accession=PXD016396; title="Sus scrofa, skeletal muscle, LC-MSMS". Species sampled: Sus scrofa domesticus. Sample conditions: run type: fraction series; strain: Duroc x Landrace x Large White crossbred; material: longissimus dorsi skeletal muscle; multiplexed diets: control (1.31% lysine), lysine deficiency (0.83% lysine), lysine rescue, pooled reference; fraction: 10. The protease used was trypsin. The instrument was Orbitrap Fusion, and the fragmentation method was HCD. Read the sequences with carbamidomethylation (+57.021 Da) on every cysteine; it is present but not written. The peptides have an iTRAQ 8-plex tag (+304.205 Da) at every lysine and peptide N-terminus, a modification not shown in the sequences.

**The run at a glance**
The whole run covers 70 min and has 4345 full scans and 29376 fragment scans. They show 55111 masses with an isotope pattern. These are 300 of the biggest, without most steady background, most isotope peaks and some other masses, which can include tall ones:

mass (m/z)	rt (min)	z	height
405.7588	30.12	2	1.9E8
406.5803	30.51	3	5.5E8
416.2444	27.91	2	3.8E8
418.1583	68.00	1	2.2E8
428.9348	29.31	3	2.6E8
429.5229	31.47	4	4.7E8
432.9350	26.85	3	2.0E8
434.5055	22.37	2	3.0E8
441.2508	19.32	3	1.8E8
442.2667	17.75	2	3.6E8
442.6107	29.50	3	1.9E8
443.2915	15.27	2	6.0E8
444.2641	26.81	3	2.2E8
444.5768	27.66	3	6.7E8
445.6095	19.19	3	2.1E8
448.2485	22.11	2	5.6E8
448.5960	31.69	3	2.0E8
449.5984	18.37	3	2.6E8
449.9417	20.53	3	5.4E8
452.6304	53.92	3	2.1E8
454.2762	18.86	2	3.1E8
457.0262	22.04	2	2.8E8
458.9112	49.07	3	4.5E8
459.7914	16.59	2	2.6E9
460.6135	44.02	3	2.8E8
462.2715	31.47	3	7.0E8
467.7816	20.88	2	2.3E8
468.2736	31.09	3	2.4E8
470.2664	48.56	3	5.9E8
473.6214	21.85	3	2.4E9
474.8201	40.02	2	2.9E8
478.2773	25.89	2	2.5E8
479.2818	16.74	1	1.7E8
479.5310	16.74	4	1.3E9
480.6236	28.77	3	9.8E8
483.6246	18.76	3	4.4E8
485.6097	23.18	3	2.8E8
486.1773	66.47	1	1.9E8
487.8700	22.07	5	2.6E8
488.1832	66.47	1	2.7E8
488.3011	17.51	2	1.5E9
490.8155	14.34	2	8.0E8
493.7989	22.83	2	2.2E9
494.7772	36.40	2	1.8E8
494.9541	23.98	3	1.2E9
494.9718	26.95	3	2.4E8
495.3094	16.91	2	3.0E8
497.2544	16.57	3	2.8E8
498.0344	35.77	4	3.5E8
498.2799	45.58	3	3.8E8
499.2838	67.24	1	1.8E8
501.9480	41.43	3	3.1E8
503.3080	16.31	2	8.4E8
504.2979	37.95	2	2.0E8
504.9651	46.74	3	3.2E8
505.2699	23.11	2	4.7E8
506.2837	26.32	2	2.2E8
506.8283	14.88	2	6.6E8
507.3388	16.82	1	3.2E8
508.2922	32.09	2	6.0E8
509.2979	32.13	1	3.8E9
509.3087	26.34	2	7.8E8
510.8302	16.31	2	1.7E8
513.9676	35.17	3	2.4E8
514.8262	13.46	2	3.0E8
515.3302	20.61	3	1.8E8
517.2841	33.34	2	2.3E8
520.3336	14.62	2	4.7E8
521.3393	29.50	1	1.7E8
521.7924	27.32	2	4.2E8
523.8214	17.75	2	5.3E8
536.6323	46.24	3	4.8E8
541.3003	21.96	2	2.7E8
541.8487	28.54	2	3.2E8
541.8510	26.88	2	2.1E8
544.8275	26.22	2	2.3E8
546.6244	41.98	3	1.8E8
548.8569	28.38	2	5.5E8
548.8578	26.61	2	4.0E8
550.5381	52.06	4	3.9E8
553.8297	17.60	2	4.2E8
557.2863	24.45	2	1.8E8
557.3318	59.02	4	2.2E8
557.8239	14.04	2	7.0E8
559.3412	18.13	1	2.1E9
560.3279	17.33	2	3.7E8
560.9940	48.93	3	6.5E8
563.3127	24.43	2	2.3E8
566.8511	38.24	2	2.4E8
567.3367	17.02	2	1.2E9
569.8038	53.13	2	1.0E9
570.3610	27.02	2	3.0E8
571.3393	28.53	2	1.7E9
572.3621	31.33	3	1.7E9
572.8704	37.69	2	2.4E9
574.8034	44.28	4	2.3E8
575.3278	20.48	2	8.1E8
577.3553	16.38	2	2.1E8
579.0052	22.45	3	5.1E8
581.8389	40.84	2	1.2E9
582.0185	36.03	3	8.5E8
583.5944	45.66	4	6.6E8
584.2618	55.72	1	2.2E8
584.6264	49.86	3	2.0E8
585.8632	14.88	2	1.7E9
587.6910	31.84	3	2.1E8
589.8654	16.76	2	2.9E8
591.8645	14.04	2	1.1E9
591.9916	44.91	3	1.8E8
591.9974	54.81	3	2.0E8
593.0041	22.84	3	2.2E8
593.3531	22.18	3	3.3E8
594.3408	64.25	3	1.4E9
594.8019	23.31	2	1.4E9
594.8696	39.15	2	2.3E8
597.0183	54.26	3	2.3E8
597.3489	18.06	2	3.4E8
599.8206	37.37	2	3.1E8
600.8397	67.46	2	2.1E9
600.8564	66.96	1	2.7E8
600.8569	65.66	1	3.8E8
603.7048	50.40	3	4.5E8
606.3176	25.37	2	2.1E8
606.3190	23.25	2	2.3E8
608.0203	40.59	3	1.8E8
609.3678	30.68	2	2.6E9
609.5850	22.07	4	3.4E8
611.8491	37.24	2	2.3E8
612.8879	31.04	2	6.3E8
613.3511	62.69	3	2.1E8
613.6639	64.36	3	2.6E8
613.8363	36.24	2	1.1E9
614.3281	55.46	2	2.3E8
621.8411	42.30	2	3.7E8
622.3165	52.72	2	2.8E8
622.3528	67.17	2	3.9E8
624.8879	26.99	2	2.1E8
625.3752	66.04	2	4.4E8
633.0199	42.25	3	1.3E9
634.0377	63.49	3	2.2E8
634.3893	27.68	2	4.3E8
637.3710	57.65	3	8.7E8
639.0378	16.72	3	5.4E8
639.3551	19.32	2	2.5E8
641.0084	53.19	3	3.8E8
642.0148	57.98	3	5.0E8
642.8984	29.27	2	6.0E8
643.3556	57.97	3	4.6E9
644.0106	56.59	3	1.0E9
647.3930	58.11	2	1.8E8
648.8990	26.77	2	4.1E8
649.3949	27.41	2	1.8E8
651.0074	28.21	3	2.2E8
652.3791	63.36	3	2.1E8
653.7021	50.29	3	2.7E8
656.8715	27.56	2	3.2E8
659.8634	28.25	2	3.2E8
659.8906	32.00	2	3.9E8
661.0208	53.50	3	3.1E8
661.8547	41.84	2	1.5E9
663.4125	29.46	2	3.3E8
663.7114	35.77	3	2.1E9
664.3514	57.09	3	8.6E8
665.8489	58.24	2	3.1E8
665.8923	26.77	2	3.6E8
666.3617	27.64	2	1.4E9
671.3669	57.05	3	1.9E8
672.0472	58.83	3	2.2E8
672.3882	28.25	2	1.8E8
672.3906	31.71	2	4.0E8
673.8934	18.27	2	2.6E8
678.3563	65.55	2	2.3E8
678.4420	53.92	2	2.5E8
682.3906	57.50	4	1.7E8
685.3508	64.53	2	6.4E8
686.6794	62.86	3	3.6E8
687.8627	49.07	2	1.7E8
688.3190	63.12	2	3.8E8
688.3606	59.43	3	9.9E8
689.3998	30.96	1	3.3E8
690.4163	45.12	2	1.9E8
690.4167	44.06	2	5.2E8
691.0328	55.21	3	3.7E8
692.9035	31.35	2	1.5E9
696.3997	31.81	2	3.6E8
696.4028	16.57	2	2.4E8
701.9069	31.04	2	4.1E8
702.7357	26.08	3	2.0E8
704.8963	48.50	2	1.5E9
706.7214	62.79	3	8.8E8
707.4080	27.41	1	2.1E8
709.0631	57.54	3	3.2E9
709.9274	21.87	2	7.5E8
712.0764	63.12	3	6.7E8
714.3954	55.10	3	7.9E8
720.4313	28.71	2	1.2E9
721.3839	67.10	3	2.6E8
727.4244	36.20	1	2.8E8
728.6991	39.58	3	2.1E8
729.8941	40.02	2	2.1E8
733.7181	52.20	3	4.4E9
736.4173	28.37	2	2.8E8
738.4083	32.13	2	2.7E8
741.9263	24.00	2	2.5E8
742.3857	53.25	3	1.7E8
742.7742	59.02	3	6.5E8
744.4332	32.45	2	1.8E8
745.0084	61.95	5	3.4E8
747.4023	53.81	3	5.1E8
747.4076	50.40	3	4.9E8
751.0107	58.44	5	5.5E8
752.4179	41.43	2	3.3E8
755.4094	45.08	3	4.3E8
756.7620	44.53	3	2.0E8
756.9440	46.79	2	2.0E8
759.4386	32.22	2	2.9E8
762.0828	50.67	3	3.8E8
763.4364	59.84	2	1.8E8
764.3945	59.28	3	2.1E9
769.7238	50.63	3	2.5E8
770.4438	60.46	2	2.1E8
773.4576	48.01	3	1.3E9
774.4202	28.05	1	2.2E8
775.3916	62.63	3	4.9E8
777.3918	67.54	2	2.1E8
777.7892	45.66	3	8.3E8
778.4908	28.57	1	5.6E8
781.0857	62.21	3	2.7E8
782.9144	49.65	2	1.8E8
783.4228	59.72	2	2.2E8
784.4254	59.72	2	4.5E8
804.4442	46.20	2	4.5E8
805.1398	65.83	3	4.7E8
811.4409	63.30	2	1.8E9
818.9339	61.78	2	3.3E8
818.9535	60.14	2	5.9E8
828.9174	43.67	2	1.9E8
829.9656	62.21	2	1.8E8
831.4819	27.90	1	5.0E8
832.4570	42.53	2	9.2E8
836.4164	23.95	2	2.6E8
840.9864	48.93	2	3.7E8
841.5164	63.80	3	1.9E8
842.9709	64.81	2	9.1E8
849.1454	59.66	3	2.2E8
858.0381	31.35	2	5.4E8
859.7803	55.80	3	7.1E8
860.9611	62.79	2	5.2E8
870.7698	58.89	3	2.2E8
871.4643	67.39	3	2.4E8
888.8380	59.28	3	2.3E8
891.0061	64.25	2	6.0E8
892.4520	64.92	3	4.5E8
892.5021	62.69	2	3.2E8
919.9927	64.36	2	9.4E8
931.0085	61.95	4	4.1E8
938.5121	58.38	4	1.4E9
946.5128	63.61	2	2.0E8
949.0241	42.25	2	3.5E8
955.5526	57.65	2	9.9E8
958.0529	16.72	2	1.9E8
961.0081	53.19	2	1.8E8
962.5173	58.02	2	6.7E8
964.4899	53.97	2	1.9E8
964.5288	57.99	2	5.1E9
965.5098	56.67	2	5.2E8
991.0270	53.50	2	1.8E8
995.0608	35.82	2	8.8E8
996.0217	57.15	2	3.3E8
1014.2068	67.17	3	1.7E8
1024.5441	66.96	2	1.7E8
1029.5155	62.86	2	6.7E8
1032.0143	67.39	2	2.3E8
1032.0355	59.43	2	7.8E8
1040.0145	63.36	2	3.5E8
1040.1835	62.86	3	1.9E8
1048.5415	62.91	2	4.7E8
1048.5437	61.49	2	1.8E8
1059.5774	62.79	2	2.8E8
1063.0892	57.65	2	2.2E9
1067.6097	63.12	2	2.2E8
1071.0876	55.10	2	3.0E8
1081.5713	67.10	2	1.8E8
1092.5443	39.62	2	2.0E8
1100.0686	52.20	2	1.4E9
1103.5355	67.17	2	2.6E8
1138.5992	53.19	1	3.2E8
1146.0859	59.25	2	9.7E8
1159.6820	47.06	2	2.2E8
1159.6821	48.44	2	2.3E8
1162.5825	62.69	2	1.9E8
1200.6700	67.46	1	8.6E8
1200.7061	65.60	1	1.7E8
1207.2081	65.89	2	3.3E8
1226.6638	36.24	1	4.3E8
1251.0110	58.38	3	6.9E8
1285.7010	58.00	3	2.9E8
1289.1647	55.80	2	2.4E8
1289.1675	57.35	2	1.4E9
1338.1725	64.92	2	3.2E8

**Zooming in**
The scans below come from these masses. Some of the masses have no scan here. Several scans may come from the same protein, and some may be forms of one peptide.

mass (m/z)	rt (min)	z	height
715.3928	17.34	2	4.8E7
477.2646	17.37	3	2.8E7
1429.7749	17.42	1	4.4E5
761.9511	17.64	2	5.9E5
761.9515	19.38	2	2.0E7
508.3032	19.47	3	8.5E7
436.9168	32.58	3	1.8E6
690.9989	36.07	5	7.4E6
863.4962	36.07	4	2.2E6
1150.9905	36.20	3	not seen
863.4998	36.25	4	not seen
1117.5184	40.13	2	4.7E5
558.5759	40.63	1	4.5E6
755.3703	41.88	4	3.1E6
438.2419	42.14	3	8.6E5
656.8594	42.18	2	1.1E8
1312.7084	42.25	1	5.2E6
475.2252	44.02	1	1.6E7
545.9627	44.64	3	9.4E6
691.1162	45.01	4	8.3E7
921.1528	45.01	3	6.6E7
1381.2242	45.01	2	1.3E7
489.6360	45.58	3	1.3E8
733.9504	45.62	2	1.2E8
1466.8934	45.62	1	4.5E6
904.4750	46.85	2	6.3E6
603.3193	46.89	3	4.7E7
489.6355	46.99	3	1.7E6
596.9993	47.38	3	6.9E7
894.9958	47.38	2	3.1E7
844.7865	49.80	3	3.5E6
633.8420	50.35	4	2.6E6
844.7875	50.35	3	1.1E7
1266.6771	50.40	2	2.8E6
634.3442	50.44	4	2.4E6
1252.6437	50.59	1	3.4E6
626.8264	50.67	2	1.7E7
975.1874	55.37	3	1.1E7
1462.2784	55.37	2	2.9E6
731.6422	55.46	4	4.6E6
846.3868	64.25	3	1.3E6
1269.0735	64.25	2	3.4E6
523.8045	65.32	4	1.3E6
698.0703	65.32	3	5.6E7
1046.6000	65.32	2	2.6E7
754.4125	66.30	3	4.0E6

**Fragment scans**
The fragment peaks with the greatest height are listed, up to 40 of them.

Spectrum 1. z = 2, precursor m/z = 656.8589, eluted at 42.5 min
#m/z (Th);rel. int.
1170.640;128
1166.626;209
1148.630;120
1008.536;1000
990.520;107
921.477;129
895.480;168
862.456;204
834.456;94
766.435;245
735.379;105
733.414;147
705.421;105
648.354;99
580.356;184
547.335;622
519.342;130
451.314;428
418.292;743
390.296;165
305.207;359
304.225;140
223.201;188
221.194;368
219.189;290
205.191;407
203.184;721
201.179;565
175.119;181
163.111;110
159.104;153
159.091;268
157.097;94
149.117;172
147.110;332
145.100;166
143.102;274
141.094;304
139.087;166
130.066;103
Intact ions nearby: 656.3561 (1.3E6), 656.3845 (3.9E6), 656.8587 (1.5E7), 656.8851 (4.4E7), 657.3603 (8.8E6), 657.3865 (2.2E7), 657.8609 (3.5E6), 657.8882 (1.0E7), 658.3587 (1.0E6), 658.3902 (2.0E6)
Ranking:
  SSVSLSWSR (0.90)
Protein: Titin (A0A480SN35)
Fragment assignments:
* 159.09 = imm W
* 175.12 = y1
* 648.35 = y5
* 735.38 = y6
* 834.46 = y7
* 921.48 = y8

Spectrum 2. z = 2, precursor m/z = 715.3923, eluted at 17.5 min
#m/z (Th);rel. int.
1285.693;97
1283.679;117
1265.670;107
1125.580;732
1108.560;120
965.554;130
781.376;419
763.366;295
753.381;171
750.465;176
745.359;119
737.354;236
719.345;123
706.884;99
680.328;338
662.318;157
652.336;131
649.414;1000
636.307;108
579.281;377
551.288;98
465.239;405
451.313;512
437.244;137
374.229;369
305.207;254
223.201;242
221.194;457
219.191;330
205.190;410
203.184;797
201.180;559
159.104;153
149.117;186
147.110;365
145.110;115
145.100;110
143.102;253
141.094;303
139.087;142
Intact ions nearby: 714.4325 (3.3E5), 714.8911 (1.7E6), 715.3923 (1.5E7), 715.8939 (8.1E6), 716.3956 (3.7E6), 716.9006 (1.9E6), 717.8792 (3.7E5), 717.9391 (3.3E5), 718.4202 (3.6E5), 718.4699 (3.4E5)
Ranking:
  CNTTPTK (0.99)
Protein: Titin (A0A480SN35)
Fragment assignments:
* 437.24 = a1
* 451.31 = y1
* 465.24 = b1
* 551.29 = a2
* 579.28 = b2
* 649.41 = y3
* 652.34 = a3
* 662.32 = b3-H2O
* 680.33 = b3
* 706.88 = p-NH3^2
* 750.47 = y4
* 753.38 = a4
* 763.37 = b4-H2O
* 781.38 = b4
* 965.55 = y6

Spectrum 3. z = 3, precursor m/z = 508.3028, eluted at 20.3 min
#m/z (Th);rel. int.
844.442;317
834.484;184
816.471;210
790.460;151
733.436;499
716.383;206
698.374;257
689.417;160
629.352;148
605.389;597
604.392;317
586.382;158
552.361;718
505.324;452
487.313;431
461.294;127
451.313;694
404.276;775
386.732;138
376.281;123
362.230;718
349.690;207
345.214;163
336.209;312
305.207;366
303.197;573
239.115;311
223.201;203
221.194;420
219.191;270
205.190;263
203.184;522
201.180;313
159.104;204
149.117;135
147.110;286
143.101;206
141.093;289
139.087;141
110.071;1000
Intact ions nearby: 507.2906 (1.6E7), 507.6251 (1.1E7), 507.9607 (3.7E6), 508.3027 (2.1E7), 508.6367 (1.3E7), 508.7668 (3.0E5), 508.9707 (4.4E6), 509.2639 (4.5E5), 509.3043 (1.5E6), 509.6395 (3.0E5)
Ranking:
  VTVETHTK (0.99)
Protein: Titin (A0A480SN35)
Fragment assignments:
* 110.07 = imm H
* 305.21 = whole tag
* 336.21 = y3-H2O^2
* 345.21 = y3^2
* 376.28 = a1
* 386.73 = y4-H2O^2
* 404.28 = b1
* 451.31 = y1
* 487.31 = b2-H2O
* 505.32 = b2
* 552.36 = y2
* 586.38 = b3-H2O
* 604.39 = b3
* 689.42 = y3
* 733.44 = b4
* 790.46 = y4
* 816.47 = b5-H2O
* 834.48 = b5

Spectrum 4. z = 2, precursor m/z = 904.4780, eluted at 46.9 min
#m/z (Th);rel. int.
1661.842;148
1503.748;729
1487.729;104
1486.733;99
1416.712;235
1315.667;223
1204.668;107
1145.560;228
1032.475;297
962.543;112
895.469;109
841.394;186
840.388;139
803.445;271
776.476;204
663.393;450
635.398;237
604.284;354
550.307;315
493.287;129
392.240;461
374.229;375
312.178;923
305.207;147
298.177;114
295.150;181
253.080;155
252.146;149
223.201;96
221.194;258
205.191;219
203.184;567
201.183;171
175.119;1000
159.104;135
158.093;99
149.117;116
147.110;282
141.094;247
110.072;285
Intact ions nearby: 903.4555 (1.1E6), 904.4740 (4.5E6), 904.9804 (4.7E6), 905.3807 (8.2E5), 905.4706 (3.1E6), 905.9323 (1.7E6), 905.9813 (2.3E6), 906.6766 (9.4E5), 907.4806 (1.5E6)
Ranking:
  STGLIEGLEYEHR (0.99)
Protein: Titin (A0A480SN35)
Fragment assignments:
* 110.07 = imm H
* 158.09 = y1-NH3
* 175.12 = y1
* 295.15 = y2-NH3
* 312.18 = y2
* 392.24 = b1
* 493.29 = b2
* 550.31 = b3
* 604.28 = y4
* 635.40 = a4
* 663.39 = b4
* 776.48 = b5
* 895.47 = p-H2O^2
* 962.54 = b7
* 1032.48 = y8
* 1145.56 = y9
* 1204.67 = b9
* 1315.67 = y11
* 1416.71 = y12

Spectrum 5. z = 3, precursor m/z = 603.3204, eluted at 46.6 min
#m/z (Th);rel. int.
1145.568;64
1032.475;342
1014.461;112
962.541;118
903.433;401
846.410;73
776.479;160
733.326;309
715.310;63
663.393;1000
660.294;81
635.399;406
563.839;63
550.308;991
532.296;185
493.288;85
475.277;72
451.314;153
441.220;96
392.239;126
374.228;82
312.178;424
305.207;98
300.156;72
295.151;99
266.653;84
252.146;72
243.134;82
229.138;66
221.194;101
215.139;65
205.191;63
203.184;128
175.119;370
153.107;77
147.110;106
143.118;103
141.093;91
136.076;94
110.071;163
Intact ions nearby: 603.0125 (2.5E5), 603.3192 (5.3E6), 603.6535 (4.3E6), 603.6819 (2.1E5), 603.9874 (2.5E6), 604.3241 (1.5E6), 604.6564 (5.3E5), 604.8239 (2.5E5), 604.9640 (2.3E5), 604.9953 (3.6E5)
The same neutral mass as scan 4, in a different charge state and at about the same time. Shared peaks include scan 4's b3, b4, b5, b7, y1, y2, y8 and y9.
Ranking:
  STGLIEGLEYEHR (0.99)
Protein: Titin (A0A480SN35)
Fragment assignments:
* 110.07 = imm H
* 136.08 = imm Y
* 175.12 = y1
* 215.14 = internal IE-CO
* 243.13 = internal IE
* 295.15 = y2-NH3
* 300.16 = internal IEG
* 312.18 = y2
* 392.24 = b1
* 441.22 = y3
* 475.28 = b2-H2O
* 493.29 = b2
* 532.30 = b3-H2O
* 550.31 = b3
* 635.40 = a4
* 663.39 = b4
* 715.31 = y5-H2O
* 733.33 = y5
* 776.48 = b5
* 846.41 = y6
* 903.43 = y7
* 962.54 = b7
* 1014.46 = y8-H2O
* 1032.48 = y8
* 1145.57 = y9

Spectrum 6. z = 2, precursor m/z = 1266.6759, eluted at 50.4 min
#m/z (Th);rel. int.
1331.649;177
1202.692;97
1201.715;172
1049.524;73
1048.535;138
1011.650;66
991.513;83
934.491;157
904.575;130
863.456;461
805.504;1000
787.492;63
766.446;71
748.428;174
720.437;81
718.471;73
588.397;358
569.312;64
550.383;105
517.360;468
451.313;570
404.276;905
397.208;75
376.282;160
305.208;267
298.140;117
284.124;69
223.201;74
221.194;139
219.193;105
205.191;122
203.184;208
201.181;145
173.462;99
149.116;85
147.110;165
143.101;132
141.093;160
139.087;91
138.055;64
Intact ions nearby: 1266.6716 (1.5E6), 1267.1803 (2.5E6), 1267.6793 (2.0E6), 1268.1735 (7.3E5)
Ranking:
  VLACN[Deamidated]AGGPGEPAEVPGTVK (0.99)
Protein: Titin (A0A480SN35)
Fragment assignments:
* 284.12 = internal PGE
* 298.14 = internal EPA
* 376.28 = a1
* 397.21 = internal PAEV
* 404.28 = b1
* 451.31 = y1
* 517.36 = b2
* 550.38 = y2
* 588.40 = b3
* 720.44 = a4
* 748.43 = b4
* 787.49 = y5-H2O
* 805.50 = y5
* 863.46 = b5
* 904.58 = y6
* 934.49 = b6
* 991.51 = b7
* 1048.54 = b8
* 1331.65 = b11

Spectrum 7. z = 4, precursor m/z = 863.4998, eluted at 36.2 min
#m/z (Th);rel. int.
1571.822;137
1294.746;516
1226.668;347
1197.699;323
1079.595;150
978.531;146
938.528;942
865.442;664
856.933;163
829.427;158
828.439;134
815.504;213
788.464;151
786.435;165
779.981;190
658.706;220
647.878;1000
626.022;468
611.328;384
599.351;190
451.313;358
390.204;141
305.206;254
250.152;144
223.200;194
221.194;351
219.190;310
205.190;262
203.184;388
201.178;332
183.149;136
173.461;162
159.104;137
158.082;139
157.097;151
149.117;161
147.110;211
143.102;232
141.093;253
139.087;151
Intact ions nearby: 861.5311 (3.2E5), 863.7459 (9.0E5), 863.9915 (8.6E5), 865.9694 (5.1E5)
Ranking:
  PSRPSKPTVAMDPIAPPGKPQNPR (0.90)
Protein: Titin (A0A480SN35)
Fragment assignments:
* 599.35 = y8^2
* 611.33 = y5
* 626.02 = b12^3
* 647.88 = y9^2
* 779.98 = b9^2
* 788.46 = y12^2
* 815.50 = b10^2
* 938.53 = b12^2
* 978.53 = b13-NH3^2
* 1197.70 = y8
* 1294.75 = y9

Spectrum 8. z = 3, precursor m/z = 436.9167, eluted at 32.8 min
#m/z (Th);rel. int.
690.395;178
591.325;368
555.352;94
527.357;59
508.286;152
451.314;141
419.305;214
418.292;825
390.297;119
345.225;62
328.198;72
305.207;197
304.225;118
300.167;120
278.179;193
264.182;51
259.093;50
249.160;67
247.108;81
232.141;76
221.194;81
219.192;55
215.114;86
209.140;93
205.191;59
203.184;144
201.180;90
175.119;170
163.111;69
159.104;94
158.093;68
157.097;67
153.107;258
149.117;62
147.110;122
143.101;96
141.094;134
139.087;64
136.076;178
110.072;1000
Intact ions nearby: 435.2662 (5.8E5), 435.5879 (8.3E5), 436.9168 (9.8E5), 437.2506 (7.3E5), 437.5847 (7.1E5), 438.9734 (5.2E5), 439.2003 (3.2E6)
Ranking:
  LHVM[Oxidation]YIGR (0.99)
Protein: Titin (A0A480SN35)
Fragment assignments:
* 110.07 = imm H
* 136.08 = imm Y
* 158.09 = y1-NH3
* 175.12 = y1
* 215.11 = y2-NH3
* 232.14 = y2
* 278.18 = b2^2
* 328.20 = y3-NH3
* 345.23 = y3
* 390.30 = a1
* 418.29 = b1
* 508.29 = y4
* 527.36 = a2
* 555.35 = b2
* 591.33 = y5-CH4SO
* 690.40 = y6-CH4SO

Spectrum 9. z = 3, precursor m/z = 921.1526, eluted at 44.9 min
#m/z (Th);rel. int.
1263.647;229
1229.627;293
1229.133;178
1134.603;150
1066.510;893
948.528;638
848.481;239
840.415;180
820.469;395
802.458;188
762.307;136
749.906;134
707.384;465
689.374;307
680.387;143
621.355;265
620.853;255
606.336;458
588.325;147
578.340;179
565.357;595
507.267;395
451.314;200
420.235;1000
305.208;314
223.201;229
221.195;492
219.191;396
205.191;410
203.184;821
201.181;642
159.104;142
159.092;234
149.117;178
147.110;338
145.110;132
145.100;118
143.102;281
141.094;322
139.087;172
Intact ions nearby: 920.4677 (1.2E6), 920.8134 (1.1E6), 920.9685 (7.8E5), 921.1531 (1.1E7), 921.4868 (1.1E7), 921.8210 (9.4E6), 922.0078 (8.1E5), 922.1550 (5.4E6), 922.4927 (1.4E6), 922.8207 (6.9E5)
Ranking:
  DSVTLQWEKPECDGGK (0.99)
Protein: Titin (A0A480SN35)
Fragment assignments:
* 159.09 = imm W
* 420.24 = b1
* 451.31 = y1
* 507.27 = b2
* 565.36 = y3
* 578.34 = a3
* 588.33 = b3-H2O
* 606.34 = b3
* 680.39 = y4
* 689.37 = b4-H2O
* 707.38 = b4
* 749.91 = y8^2
* 802.46 = b5-H2O
* 820.47 = b5
* 840.42 = y5
* 848.48 = b9^2
* 948.53 = b6
* 1066.51 = y7
* 1134.60 = b7
* 1263.65 = b8

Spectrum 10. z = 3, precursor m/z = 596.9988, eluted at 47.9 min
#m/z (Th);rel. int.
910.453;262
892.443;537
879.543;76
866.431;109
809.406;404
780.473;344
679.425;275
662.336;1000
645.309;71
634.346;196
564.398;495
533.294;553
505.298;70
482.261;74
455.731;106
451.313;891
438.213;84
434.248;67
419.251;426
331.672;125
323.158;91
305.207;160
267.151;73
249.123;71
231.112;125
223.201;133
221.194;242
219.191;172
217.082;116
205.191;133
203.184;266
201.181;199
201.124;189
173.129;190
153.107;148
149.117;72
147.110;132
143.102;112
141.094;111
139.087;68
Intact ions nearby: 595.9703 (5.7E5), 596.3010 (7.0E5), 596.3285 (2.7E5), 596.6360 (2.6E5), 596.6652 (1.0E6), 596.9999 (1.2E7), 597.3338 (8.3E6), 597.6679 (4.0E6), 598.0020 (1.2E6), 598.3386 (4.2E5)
Ranking:
  NNEFTVTDLK (0.99)
Protein: Titin (A0A480SN35)
Fragment assignments:
* 173.13 = internal TV-CO
* 201.12 = internal TV
* 217.08 = internal TD
* 231.11 = internal FT-H2O
* 249.12 = internal FT
* 419.25 = b1
* 451.31 = y1
* 505.30 = a2
* 533.29 = b2
* 564.40 = y2
* 634.35 = a3
* 645.31 = b3-NH3
* 662.34 = b3
* 679.43 = y3
* 780.47 = y4
* 809.41 = b4
* 879.54 = y5
* 892.44 = b5-H2O
* 910.45 = b5

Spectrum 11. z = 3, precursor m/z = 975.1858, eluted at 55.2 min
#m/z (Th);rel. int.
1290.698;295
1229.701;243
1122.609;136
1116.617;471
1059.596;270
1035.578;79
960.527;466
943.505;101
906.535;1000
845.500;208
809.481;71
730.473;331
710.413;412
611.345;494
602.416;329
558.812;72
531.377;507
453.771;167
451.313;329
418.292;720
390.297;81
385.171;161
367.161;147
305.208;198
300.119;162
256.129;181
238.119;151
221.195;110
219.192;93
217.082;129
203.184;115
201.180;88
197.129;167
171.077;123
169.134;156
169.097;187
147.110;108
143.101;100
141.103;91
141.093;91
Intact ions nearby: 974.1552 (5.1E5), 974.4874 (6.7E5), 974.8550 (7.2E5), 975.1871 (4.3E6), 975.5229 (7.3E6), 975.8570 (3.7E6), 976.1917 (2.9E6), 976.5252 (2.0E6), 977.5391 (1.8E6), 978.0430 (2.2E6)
Ranking:
  IIAQN[Deamidated]DVGLSETSPASEPVVCK (0.99)
Protein: Titin (A0A480SN35)
Fragment assignments:
* 141.10 = internal PA-CO
* 169.10 = internal PA
* 169.13 = internal PV-CO
* 197.13 = internal PV
* 217.08 = internal SE
* 238.12 = internal SPA-H2O
* 256.13 = internal SPA
* 385.17 = internal PASE
* 390.30 = a1
* 418.29 = b1
* 451.31 = y1
* 453.77 = y5^2
* 531.38 = b2
* 602.42 = b3
* 611.35 = y2
* 710.41 = y3
* 730.47 = b4
* 809.48 = y4
* 845.50 = b5
* 906.54 = y5
* 943.51 = b6-NH3
* 960.53 = b6
* 1035.58 = y6
* 1059.60 = b7
* 1116.62 = b8
* 1122.61 = y7
* 1229.70 = b9
* 1290.70 = y9

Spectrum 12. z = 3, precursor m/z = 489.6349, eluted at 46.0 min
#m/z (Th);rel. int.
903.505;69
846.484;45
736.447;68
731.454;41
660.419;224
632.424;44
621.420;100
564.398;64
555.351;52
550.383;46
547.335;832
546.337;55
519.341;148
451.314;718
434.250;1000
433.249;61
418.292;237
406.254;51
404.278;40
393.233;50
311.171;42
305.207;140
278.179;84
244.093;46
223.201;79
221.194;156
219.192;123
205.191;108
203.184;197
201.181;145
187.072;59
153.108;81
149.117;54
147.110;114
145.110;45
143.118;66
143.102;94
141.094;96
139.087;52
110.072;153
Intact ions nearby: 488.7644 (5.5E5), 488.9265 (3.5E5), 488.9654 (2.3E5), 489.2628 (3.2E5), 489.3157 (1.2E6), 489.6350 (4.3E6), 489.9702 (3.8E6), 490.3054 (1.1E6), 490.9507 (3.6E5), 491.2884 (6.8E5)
Ranking:
  EIIADGLK (0.99)
Protein: Titin (A0A480SN35)
Fragment assignments:
* 187.07 = internal AD
* 244.09 = internal ADG
* 406.25 = a1
* 434.25 = b1
* 451.31 = y1
* 519.34 = a2
* 547.34 = b2
* 564.40 = y2
* 621.42 = y3
* 632.42 = a3
* 660.42 = b3
* 731.45 = b4
* 736.45 = y4
* 846.48 = b5
* 903.51 = b6

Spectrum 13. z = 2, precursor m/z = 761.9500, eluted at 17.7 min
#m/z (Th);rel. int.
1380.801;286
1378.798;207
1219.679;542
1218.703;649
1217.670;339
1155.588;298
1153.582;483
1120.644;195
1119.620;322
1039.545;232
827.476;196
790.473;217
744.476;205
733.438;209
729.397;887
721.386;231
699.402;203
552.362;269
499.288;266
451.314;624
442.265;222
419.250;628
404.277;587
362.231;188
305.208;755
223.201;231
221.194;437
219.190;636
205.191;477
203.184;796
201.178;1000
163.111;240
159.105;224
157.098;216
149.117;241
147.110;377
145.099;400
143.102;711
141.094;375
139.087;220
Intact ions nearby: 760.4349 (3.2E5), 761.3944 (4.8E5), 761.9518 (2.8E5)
The same neutral mass as scan 3, in a different charge state, but 3 min earlier. The peaks in common include that scan's b1, b4, y1, y2 and y4.
Ranking:
  VTVETHTK (0.90)
Protein: Titin (A0A480SN35)
Fragment assignments:
* 305.21 = whole tag
* 404.28 = b1
* 451.31 = y1
* 552.36 = y2
* 733.44 = b4
* 790.47 = y4
* 1119.62 = y7

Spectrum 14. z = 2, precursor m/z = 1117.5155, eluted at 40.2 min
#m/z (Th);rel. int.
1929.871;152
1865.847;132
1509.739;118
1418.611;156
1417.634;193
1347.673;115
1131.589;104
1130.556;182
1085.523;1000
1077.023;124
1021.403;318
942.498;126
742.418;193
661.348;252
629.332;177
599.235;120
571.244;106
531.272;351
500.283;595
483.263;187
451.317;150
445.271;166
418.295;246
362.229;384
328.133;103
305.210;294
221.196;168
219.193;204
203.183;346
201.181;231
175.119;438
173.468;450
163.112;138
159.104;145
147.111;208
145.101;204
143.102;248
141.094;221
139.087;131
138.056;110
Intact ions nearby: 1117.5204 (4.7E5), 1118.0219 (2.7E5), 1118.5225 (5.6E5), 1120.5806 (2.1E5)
Ranking:
  GM[Oxidation]SEYSESTAEIEPVER (0.90)
Protein: Titin (A0A480SN35)
Fragment assignments:
* 175.12 = y1
* 305.21 = whole tag
* 362.23 = b1
* 445.27 = b2-CH4SO
* 483.26 = y4-NH3
* 500.28 = y4
* 629.33 = y5
* 661.35 = b4-CH4SO
* 742.42 = y6
* 942.50 = y8
* 1085.52 = p-CH4SO^2
* 1130.56 = y10

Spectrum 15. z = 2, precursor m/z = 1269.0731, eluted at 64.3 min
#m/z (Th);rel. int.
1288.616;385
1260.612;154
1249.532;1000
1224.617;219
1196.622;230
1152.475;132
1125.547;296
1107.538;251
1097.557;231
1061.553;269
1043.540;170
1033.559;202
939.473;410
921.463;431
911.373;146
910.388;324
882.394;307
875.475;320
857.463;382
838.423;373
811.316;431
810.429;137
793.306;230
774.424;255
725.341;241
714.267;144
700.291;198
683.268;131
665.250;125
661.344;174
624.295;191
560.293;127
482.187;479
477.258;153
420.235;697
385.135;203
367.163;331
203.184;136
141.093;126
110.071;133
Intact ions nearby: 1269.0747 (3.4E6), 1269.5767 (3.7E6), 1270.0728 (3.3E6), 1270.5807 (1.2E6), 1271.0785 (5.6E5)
Ranking:
  DGM[Oxidation]TLTWYPPGDDGGSQVTGY (0.90)
Protein: Titin (A0A480SN35)
Fragment assignments:
* 367.16 = internal PPGD
* 385.14 = internal PGDD
* 420.24 = b1
* 477.26 = b2
* 482.19 = internal PPGDD
* 560.29 = b3-CH4SO
* 624.30 = b3
* 661.34 = b4-CH4SO
* 725.34 = b4
* 774.42 = b5-CH4SO
* 810.43 = a5
* 838.42 = b5
* 875.48 = b6-CH4SO
* 921.46 = b6-H2O
* 939.47 = b6
* 1061.55 = b7-CH4SO
* 1097.56 = a7
* 1107.54 = b7-H2O
* 1125.55 = b7
* 1152.48 = y12
* 1224.62 = b8-CH4SO
* 1249.53 = y13
* 1260.61 = a8
* 1288.62 = b8

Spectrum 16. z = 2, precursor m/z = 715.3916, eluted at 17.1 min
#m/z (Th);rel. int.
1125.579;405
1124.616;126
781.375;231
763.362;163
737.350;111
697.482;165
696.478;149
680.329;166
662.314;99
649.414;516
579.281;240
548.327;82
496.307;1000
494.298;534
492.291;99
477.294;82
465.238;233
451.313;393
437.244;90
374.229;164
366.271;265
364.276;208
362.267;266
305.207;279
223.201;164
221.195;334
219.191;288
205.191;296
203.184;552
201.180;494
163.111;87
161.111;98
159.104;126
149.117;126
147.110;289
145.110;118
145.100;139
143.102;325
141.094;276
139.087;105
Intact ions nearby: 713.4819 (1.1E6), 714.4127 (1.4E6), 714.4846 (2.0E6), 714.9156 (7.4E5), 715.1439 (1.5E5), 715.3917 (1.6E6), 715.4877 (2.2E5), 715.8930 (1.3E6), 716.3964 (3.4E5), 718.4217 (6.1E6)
The same precursor as scan 2 and at about the same time. Shared peaks include that scan's b1, b2, b3, b4, y1 and y3.
Ranking:
  CNTTPTK (0.99)
Protein: Titin (A0A480SN35)
Fragment assignments:
* 305.21 = whole tag
* 437.24 = a1
* 451.31 = y1
* 465.24 = b1
* 579.28 = b2
* 649.41 = y3
* 662.31 = b3-H2O
* 680.33 = b3
* 763.36 = b4-H2O
* 781.38 = b4

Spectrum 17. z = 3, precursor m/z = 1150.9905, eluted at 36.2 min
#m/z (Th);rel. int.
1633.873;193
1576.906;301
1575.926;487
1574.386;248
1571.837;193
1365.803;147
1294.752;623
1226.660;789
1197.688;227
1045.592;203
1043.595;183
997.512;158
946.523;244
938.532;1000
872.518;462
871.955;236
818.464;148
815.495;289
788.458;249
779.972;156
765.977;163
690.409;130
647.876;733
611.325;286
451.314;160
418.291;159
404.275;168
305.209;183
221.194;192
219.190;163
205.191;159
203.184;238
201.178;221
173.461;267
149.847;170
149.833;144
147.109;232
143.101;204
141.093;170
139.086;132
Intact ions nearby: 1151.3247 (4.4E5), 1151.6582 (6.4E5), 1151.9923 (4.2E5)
The same neutral mass as scan 7, in a different charge state and at about the same time. Shared peaks include that scan's b9^2, b10^2, b12^2, y5, y8, y9, y9^2 and y12^2.
Ranking:
  PSRPSKPTVAMDPIAPPGKPQNPR (0.90)
Protein: Titin (A0A480SN35)
Fragment assignments:
* 305.21 = whole tag
* 611.33 = y5
* 647.88 = y9^2
* 779.97 = b9^2
* 788.46 = y12^2
* 815.50 = b10^2
* 872.52 = b11-NH3^2
* 938.53 = b12^2
* 1043.60 = b14^2
* 1197.69 = y8
* 1294.75 = y9
* 1365.80 = y10
* 1575.93 = y12

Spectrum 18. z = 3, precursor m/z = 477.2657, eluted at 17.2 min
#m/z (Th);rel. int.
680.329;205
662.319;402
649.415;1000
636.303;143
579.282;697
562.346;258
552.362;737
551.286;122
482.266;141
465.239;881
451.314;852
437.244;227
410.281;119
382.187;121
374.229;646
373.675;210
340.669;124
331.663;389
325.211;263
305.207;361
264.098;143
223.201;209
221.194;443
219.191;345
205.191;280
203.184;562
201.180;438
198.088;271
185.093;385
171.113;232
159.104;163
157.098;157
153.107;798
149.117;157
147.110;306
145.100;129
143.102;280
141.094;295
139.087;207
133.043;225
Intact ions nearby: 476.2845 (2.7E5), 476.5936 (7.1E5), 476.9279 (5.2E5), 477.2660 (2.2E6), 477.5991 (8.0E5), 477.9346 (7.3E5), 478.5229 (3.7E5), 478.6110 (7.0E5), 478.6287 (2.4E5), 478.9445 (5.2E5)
Same neutral mass as scan 2, in a different charge state and at about the same time. Shared peaks include that scan's b1, b2, b3, y1 and y3.
Ranking:
  CNTTPTK (0.99)
Protein: Titin (A0A480SN35)
Fragment assignments:
* 133.04 = imm C(cam)
* 325.21 = y3^2
* 437.24 = a1
* 451.31 = y1
* 465.24 = b1
* 551.29 = a2
* 552.36 = y2
* 579.28 = b2
* 649.42 = y3
* 662.32 = b3-H2O
* 680.33 = b3

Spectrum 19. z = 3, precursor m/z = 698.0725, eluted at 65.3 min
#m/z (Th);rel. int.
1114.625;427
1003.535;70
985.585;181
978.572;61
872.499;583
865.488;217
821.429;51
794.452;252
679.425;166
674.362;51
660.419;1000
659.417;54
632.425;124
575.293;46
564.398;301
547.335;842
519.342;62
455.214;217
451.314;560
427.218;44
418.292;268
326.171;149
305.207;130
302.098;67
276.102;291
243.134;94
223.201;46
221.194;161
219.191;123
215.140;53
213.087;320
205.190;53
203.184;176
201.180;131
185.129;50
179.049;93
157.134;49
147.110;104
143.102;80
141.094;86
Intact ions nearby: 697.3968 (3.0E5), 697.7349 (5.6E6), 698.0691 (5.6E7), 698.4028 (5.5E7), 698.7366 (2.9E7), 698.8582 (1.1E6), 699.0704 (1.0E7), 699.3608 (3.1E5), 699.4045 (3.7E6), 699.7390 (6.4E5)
Ranking:
  LEIPDLELADDLK (0.99)
Protein: Titin (A0A480SN35)
Fragment assignments:
* 157.13 = internal LA-CO
* 185.13 = internal LA
* 213.09 = internal PD
* 215.14 = internal EI-CO
* 243.13 = internal EI
* 302.10 = internal ADD
* 326.17 = internal IPD
* 418.29 = b1
* 451.31 = y1
* 455.21 = internal EIPD
* 519.34 = a2
* 547.34 = b2
* 564.40 = y2
* 632.43 = a3
* 660.42 = b3
* 679.43 = y3
* 794.45 = y4
* 865.49 = y5
* 872.50 = b5
* 978.57 = y6
* 985.59 = b6
* 1114.63 = b7

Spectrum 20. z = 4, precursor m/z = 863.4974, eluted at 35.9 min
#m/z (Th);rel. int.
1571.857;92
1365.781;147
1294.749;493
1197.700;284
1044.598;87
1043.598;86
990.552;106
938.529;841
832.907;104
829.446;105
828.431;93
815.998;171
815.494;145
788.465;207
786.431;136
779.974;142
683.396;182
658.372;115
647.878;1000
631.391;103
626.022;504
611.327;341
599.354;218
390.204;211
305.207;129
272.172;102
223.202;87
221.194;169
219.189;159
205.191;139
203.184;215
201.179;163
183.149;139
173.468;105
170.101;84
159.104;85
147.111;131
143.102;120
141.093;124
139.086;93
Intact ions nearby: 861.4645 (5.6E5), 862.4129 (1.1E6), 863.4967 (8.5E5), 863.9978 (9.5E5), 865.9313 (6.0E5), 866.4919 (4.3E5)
The same precursor as scan 7 and at about the same time. Recurring here: scan 7's b12^2, b12^3, y5, y8, y8^2, y9, y9^2 and y12^2.
Ranking:
  PSRPSKPTVAMDPIAPPGKPQNPR (0.90)
Protein: Titin (A0A480SN35)
Fragment assignments:
* 272.17 = y2
* 599.35 = y8^2
* 611.33 = y5
* 626.02 = b12^3
* 631.39 = b6^2
* 647.88 = y9^2
* 658.37 = b13^3
* 683.40 = y10^2
* 779.97 = b9^2
* 788.47 = y12^2
* 815.49 = b10^2
* 816.00 = b10^2+i
* 938.53 = b12^2
* 1043.60 = b14^2
* 1197.70 = y8
* 1294.75 = y9
* 1365.78 = y10

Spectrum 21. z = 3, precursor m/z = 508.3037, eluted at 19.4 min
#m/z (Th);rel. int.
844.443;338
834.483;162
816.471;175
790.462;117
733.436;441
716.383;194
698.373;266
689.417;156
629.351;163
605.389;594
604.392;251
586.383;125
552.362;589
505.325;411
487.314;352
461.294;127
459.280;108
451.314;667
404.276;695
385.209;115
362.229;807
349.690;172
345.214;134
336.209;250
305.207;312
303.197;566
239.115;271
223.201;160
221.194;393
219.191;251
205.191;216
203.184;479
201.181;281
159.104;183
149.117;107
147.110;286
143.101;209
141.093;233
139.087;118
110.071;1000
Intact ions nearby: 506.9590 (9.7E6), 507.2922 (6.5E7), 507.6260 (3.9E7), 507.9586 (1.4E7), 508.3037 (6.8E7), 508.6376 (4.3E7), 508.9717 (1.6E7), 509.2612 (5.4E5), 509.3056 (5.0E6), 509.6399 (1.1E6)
Same precursor as scan 3. The peaks in common include scan 3's b3, b4, b5, y1, y2, y3, y3^2 and y4.
Ranking:
  VTVETHTK (0.99)
Protein: Titin (A0A480SN35)
Fragment assignments:
* 110.07 = imm H
* 305.21 = whole tag
* 336.21 = y3-H2O^2
* 345.21 = y3^2
* 404.28 = b1
* 451.31 = y1
* 487.31 = b2-H2O
* 505.33 = b2
* 552.36 = y2
* 586.38 = b3-H2O
* 604.39 = b3
* 689.42 = y3
* 733.44 = b4
* 790.46 = y4
* 816.47 = b5-H2O
* 834.48 = b5

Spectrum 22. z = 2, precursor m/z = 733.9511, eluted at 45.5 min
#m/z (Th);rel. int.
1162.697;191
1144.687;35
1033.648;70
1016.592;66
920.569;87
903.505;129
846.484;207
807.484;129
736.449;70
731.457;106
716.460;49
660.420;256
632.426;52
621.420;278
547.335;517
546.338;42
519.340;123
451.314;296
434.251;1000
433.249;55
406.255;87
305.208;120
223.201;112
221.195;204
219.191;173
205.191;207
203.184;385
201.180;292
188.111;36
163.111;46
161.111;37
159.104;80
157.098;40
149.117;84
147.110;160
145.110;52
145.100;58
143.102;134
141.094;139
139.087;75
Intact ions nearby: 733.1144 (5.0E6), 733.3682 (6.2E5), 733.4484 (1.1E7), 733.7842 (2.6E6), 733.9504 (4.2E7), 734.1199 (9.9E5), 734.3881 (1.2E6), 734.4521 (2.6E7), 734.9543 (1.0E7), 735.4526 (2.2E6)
The same neutral mass as scan 12, at another charge and at about the same time. Shared peaks include that scan's b2, b3, b4, b5, b6, y1, y3 and y4.
Ranking:
  EIIADGLK (0.99)
Protein: Titin (A0A480SN35)
Fragment assignments:
* 406.26 = a1
* 434.25 = b1
* 451.31 = y1
* 519.34 = a2
* 547.34 = b2
* 621.42 = y3
* 632.43 = a3
* 660.42 = b3
* 731.46 = b4
* 736.45 = y4
* 807.48 = y5
* 846.48 = b5
* 903.51 = b6
* 920.57 = y6
* 1016.59 = b7
* 1033.65 = y7

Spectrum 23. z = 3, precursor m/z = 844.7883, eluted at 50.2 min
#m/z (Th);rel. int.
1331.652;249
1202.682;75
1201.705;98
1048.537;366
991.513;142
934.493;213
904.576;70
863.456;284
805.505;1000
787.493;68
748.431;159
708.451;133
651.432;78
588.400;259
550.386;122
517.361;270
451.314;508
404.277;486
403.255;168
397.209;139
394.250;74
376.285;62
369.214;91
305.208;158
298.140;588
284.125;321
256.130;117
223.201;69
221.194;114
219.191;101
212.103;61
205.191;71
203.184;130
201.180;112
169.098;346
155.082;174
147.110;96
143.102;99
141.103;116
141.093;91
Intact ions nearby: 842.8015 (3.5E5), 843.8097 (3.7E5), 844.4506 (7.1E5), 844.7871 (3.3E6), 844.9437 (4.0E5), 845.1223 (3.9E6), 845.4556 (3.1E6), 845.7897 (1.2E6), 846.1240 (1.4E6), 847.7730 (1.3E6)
The same neutral mass as scan 6, in a different charge state and at about the same time. The peaks in common include that scan's b6, b7, b8, b11, y1, y2, y5 and y6.
Ranking:
  VLACN[Deamidated]AGGPGEPAEVPGTVK (0.99)
Protein: Titin (A0A480SN35)
Fragment assignments:
* 141.10 = internal PA-CO
* 155.08 = internal GP
* 169.10 = internal PA
* 212.10 = internal GGP
* 256.13 = internal PGT
* 284.13 = internal PGE
* 298.14 = internal EPA
* 376.29 = a1
* 394.25 = y5-H2O^2
* 397.21 = internal PAEV
* 403.26 = y5^2
* 404.28 = b1
* 451.31 = y1
* 517.36 = b2
* 550.39 = y2
* 588.40 = b3
* 651.43 = y3
* 708.45 = y4
* 748.43 = b4
* 787.49 = y5-H2O
* 805.51 = y5
* 863.46 = b5
* 904.58 = y6
* 934.49 = b6
* 991.51 = b7
* 1048.54 = b8
* 1201.71 = y9
* 1331.65 = b11

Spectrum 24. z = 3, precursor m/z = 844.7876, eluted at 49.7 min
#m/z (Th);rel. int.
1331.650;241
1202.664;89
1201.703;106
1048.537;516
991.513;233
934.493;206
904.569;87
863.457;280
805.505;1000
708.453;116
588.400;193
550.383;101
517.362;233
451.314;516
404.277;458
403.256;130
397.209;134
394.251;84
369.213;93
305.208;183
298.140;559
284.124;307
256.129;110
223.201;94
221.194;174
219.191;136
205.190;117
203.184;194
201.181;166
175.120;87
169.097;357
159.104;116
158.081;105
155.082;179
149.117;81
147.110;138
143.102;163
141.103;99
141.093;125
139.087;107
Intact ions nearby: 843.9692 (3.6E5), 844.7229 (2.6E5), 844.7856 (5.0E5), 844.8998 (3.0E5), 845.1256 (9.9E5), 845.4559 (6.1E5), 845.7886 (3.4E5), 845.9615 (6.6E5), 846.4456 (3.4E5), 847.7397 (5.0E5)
Same precursor as scan 23. Recurring here: that scan's b11, y1, y2, y4, y5, y5^2, y6 and y9.
Ranking:
  VLACN[Deamidated]AGGPGEPAEVPGTVK (0.99)
Protein: Titin (A0A480SN35)
Fragment assignments:
* 141.10 = internal PA-CO
* 155.08 = internal GP
* 169.10 = internal PA
* 256.13 = internal PGT
* 284.12 = internal PGE
* 298.14 = internal EPA
* 394.25 = y5-H2O^2
* 397.21 = internal PAEV
* 403.26 = y5^2
* 404.28 = b1
* 451.31 = y1
* 517.36 = b2
* 550.38 = y2
* 588.40 = b3
* 708.45 = y4
* 805.51 = y5
* 863.46 = b5
* 904.57 = y6
* 934.49 = b6
* 991.51 = b7
* 1048.54 = b8
* 1201.70 = y9
* 1331.65 = b11

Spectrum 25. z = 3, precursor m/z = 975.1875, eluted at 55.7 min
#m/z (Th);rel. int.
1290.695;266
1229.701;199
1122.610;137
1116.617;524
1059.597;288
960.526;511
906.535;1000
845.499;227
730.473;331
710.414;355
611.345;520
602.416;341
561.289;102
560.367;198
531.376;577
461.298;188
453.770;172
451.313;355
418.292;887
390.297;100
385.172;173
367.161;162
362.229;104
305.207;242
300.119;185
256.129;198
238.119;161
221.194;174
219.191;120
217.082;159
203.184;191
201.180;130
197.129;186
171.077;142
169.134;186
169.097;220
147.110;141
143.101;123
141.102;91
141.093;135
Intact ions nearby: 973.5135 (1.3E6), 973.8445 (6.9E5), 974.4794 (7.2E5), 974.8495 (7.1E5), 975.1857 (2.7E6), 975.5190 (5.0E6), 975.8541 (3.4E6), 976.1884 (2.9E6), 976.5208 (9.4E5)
The same precursor as scan 11 and at about the same time. Recurring here: scan 11's b9, y1, y2, y3, y5, y5^2, y7 and y9.
Ranking:
  IIAQN[Deamidated]DVGLSETSPASEPVVCK (0.99)
Protein: Titin (A0A480SN35)
Fragment assignments:
* 141.10 = internal PA-CO
* 169.10 = internal PA
* 169.13 = internal PV-CO
* 197.13 = internal PV
* 217.08 = internal SE
* 238.12 = internal SPA-H2O
* 256.13 = internal SPA
* 385.17 = internal PASE
* 390.30 = a1
* 418.29 = b1
* 451.31 = y1
* 453.77 = y5^2
* 531.38 = b2
* 602.42 = b3
* 611.35 = y2
* 710.41 = y3
* 730.47 = b4
* 845.50 = b5
* 906.54 = y5
* 960.53 = b6
* 1059.60 = b7
* 1116.62 = b8
* 1122.61 = y7
* 1229.70 = b9
* 1290.70 = y9

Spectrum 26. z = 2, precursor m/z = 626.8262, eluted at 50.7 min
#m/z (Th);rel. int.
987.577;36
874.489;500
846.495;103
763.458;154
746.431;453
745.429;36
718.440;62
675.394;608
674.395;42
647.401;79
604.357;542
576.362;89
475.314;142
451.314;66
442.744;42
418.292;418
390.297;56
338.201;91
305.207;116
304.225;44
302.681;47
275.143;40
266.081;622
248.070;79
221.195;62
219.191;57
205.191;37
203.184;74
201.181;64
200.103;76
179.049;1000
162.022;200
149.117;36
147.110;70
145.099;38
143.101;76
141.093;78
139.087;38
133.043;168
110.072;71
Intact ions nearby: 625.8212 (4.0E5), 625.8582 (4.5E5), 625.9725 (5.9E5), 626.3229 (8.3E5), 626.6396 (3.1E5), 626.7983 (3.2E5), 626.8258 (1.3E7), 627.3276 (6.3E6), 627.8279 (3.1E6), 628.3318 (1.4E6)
Ranking:
  LGEAAQLSC (0.99)
Protein: Titin (A0A480SN35)
Fragment assignments:
* 133.04 = imm C(cam)
* 179.05 = y1
* 200.10 = internal AQ
* 248.07 = y2-H2O
* 266.08 = y2
* 390.30 = a1
* 418.29 = b1
* 475.31 = b2
* 576.36 = a3
* 604.36 = b3
* 647.40 = a4
* 675.39 = b4
* 718.44 = a5
* 746.43 = b5
* 846.50 = a6
* 874.49 = b6
* 987.58 = b7

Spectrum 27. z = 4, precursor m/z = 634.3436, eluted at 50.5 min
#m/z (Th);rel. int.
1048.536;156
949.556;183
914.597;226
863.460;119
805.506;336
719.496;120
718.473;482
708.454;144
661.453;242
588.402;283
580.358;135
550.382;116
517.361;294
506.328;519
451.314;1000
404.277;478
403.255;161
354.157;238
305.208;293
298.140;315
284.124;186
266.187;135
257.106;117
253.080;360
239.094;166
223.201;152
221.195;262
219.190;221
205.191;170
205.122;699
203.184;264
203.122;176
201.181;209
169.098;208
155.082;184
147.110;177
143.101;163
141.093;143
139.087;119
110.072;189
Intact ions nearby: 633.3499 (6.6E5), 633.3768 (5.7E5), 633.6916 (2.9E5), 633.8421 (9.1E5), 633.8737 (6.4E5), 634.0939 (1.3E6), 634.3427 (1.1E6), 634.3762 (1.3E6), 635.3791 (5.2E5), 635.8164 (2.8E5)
Ranking:
  VLACN[Deamidated]AGGPGEPAEVPGTVK picked at isotope +2 (0.85)
Protein: Titin (A0A480SN35)
Fragment assignments:
* 284.12 = internal PGE
* 298.14 = internal EPA
* 403.26 = y5^2
* 404.28 = b1
* 451.31 = y1
* 517.36 = b2
* 550.38 = y2
* 588.40 = b3
* 708.45 = y4
* 805.51 = y5
* 863.46 = b5
* 1048.54 = b8

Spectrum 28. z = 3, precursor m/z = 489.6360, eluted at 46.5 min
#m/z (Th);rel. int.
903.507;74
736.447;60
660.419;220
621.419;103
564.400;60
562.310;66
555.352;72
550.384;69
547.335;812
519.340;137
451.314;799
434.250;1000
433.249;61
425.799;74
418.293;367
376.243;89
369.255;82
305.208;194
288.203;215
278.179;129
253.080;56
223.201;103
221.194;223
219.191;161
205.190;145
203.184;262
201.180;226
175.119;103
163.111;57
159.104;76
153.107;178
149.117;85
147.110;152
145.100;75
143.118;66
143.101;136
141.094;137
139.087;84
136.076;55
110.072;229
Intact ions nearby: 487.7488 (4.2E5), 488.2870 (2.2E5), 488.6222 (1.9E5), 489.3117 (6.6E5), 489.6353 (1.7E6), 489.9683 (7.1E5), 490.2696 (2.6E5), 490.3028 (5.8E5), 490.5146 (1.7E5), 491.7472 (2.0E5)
Same neutral mass as scan 22, at another charge. Shared peaks include scan 22's b1, b2, b3, b6, y1, y3 and y4.
Ranking:
  EIIADGLK (0.99)
Protein: Titin (A0A480SN35)
Fragment assignments:
* 434.25 = b1
* 451.31 = y1
* 519.34 = a2
* 547.34 = b2
* 564.40 = y2
* 621.42 = y3
* 660.42 = b3
* 736.45 = y4
* 903.51 = b6

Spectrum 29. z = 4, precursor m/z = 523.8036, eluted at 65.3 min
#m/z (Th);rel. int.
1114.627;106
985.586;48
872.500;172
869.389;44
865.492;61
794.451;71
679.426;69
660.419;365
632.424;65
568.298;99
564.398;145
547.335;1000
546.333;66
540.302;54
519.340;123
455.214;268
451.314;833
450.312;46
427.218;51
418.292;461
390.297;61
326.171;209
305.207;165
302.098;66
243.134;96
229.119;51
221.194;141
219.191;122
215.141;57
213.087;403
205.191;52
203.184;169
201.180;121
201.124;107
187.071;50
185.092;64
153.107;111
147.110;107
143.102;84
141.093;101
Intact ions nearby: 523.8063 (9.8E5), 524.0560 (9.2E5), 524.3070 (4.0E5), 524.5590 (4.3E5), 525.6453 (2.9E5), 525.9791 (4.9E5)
Same neutral mass as scan 19, at another charge and at about the same time. The peaks in common include that scan's b5, b6, b7, y1, y2, y3, y4 and y5.
Ranking:
  LEIPDLELADDLK (0.99)
Protein: Titin (A0A480SN35)
Fragment assignments:
* 185.09 = internal PD-CO
* 187.07 = internal AD
* 201.12 = internal DL-CO
* 213.09 = internal PD
* 229.12 = internal DL
* 243.13 = internal EI
* 302.10 = internal ADD
* 326.17 = internal IPD
* 390.30 = a1
* 418.29 = b1
* 451.31 = y1
* 455.21 = internal EIPD
* 519.34 = a2
* 547.34 = b2
* 564.40 = y2
* 568.30 = internal PDLEL
* 632.42 = a3
* 660.42 = b3
* 679.43 = y3
* 794.45 = y4
* 865.49 = y5
* 872.50 = b5
* 985.59 = b6
* 1114.63 = b7

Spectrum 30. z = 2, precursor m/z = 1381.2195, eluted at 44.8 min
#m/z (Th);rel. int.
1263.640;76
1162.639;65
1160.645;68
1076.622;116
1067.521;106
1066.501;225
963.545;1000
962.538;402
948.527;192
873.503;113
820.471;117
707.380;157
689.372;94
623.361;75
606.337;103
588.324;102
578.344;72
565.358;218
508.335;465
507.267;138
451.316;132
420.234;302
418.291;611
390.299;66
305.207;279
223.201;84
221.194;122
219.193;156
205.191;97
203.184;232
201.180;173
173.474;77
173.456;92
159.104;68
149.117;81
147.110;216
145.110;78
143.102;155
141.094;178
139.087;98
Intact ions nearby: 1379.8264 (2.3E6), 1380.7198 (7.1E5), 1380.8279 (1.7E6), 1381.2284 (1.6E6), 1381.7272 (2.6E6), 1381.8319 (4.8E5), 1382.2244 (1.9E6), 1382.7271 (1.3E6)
The same neutral mass as scan 9, at another charge and at about the same time. Recurring here: that scan's b3, b4, b5, b6, b8, y1, y3 and y7.
Ranking:
  DSVTLQWEKPECDGGK (0.99)
Protein: Titin (A0A480SN35)
Fragment assignments:
* 420.23 = b1
* 451.32 = y1
* 507.27 = b2
* 508.34 = y2
* 565.36 = y3
* 578.34 = a3
* 588.32 = b3-H2O
* 606.34 = b3
* 689.37 = b4-H2O
* 707.38 = b4
* 820.47 = b5
* 948.53 = b6
* 1066.50 = y7
* 1263.64 = b8

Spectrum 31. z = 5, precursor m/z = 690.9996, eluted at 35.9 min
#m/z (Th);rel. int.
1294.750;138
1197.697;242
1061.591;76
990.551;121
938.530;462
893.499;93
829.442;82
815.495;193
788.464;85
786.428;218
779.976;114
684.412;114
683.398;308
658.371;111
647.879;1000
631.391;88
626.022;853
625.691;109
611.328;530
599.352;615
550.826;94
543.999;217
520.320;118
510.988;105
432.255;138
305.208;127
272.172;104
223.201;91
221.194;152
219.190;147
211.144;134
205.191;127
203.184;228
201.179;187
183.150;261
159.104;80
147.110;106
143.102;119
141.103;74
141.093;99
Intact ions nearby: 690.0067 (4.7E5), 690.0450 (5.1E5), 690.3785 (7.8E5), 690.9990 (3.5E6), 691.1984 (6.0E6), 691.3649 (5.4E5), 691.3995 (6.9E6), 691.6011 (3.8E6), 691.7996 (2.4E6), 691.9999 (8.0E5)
Same neutral mass as scan 20, in a different charge state and at about the same time. Recurring here: that scan's y2, y5, y8, y8^2, y9, y9^2, y10^2 and y12^2.
Ranking:
  PSRPSKPTVAMDPIAPPGKPQNPR (0.90)
Protein: Titin (A0A480SN35)
Fragment assignments:
* 183.15 = internal PI-CO
* 211.14 = internal PI
* 272.17 = y2
* 432.26 = y9^3
* 520.32 = b9^3
* 544.00 = b10^3
* 550.83 = y7^2
* 599.35 = y8^2
* 611.33 = y5
* 626.02 = b12^3
* 631.39 = b6^2
* 647.88 = y9^2
* 658.37 = b13^3
* 683.40 = y10^2
* 779.98 = b9^2
* 788.46 = y12^2
* 815.50 = b10^2
* 938.53 = b12^2
* 1197.70 = y8
* 1294.75 = y9

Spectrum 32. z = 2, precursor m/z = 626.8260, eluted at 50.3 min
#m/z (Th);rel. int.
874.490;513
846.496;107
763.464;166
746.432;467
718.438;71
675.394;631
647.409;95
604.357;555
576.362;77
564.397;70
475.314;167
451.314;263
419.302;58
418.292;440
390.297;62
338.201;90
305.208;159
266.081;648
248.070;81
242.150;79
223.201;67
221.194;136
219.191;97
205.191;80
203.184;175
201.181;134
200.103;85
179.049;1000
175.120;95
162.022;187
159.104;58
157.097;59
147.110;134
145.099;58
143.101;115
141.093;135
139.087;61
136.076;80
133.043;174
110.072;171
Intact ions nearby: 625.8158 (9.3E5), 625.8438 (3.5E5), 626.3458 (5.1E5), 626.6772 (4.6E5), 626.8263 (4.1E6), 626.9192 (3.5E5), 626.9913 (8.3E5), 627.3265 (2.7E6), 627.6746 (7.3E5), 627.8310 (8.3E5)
The same precursor as scan 26 and at about the same time. Recurring here: scan 26's b1, b2, b3, b4, b5, b6, y1 and y2.
Ranking:
  LGEAAQLSC (0.99)
Protein: Titin (A0A480SN35)
Fragment assignments:
* 133.04 = imm C(cam)
* 179.05 = y1
* 200.10 = internal AQ
* 242.15 = internal QL
* 248.07 = y2-H2O
* 266.08 = y2
* 390.30 = a1
* 418.29 = b1
* 475.31 = b2
* 576.36 = a3
* 604.36 = b3
* 675.39 = b4
* 718.44 = a5
* 746.43 = b5
* 846.50 = a6
* 874.49 = b6

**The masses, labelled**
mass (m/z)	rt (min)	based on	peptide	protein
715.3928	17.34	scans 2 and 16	CNTTPTK	Titin (A0A480SN35)
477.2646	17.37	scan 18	CNTTPTK	Titin (A0A480SN35)
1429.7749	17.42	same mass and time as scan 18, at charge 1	CNTTPTK	Titin (A0A480SN35)
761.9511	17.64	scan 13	VTVETHTK	Titin (A0A480SN35)
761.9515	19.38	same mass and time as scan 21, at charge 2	VTVETHTK	Titin (A0A480SN35)
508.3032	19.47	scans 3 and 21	VTVETHTK	Titin (A0A480SN35)
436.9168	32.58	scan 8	LHVM[Oxidation]YIGR	Titin (A0A480SN35)
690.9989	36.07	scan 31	PSRPSKPTVAMDPIAPPGKPQNPR	Titin (A0A480SN35)
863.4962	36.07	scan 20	PSRPSKPTVAMDPIAPPGKPQNPR	Titin (A0A480SN35)
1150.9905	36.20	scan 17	PSRPSKPTVAMDPIAPPGKPQNPR	Titin (A0A480SN35)
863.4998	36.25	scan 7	PSRPSKPTVAMDPIAPPGKPQNPR	Titin (A0A480SN35)
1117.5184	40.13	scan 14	GM[Oxidation]SEYSESTAEIEPVER	Titin (A0A480SN35)
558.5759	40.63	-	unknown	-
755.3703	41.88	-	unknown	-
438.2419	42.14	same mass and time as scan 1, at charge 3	SSVSLSWSR	Titin (A0A480SN35)
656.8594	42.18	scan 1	SSVSLSWSR	Titin (A0A480SN35)
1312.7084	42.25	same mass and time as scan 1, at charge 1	SSVSLSWSR	Titin (A0A480SN35)
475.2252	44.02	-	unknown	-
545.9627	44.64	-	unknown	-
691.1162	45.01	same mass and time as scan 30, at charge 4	DSVTLQWEKPECDGGK	Titin (A0A480SN35)
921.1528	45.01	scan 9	DSVTLQWEKPECDGGK	Titin (A0A480SN35)
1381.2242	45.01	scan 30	DSVTLQWEKPECDGGK	Titin (A0A480SN35)
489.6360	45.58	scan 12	EIIADGLK	Titin (A0A480SN35)
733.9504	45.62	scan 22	EIIADGLK	Titin (A0A480SN35)
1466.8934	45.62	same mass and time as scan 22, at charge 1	EIIADGLK	Titin (A0A480SN35)
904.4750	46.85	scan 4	STGLIEGLEYEHR	Titin (A0A480SN35)
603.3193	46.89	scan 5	STGLIEGLEYEHR	Titin (A0A480SN35)
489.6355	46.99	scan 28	EIIADGLK	Titin (A0A480SN35)
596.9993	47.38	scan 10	NNEFTVTDLK	Titin (A0A480SN35)
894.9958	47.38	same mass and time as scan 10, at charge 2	NNEFTVTDLK	Titin (A0A480SN35)
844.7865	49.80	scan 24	VLACN[Deamidated]AGGPGEPAEVPGTVK	Titin (A0A480SN35)
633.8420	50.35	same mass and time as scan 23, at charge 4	VLACN[Deamidated]AGGPGEPAEVPGTVK	Titin (A0A480SN35)
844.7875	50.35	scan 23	VLACN[Deamidated]AGGPGEPAEVPGTVK	Titin (A0A480SN35)
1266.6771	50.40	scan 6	VLACN[Deamidated]AGGPGEPAEVPGTVK	Titin (A0A480SN35)
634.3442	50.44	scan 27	VLACN[Deamidated]AGGPGEPAEVPGTVK picked at isotope +2	Titin (A0A480SN35)
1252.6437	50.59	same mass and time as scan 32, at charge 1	LGEAAQLSC	Titin (A0A480SN35)
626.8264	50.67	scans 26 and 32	LGEAAQLSC	Titin (A0A480SN35)
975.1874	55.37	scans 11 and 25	IIAQN[Deamidated]DVGLSETSPASEPVVCK	Titin (A0A480SN35)
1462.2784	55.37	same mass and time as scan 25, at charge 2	IIAQN[Deamidated]DVGLSETSPASEPVVCK	Titin (A0A480SN35)
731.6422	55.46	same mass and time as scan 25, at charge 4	IIAQN[Deamidated]DVGLSETSPASEPVVCK	Titin (A0A480SN35)
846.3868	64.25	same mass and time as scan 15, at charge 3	DGM[Oxidation]TLTWYPPGDDGGSQVTGY	Titin (A0A480SN35)
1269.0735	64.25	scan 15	DGM[Oxidation]TLTWYPPGDDGGSQVTGY	Titin (A0A480SN35)
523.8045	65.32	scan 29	LEIPDLELADDLK	Titin (A0A480SN35)
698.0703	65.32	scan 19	LEIPDLELADDLK	Titin (A0A480SN35)
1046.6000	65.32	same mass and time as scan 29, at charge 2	LEIPDLELADDLK	Titin (A0A480SN35)
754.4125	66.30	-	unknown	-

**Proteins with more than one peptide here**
- Scans 1, 2, 3, 4, 5, 6, 7, 8, 9, 10, 11, 12, 13, 14, 15, 16, 17, 18, 19, 20, 21, 22, 23, 24, 25, 26, 27, 28, 29, 30, 31 and 32: 15 peptides of Titin (A0A480SN35). These scans cover residues 24174-24183, 24199-24228, 24560-24567, 24721-24741, 24768-24780, 24792-24815, 24857-24863, 24882-24901, 25119-25127, 25179-25200, 25220-25235, 25321-25329, 25423-25430 and 25742-25749 of its 28113 residues.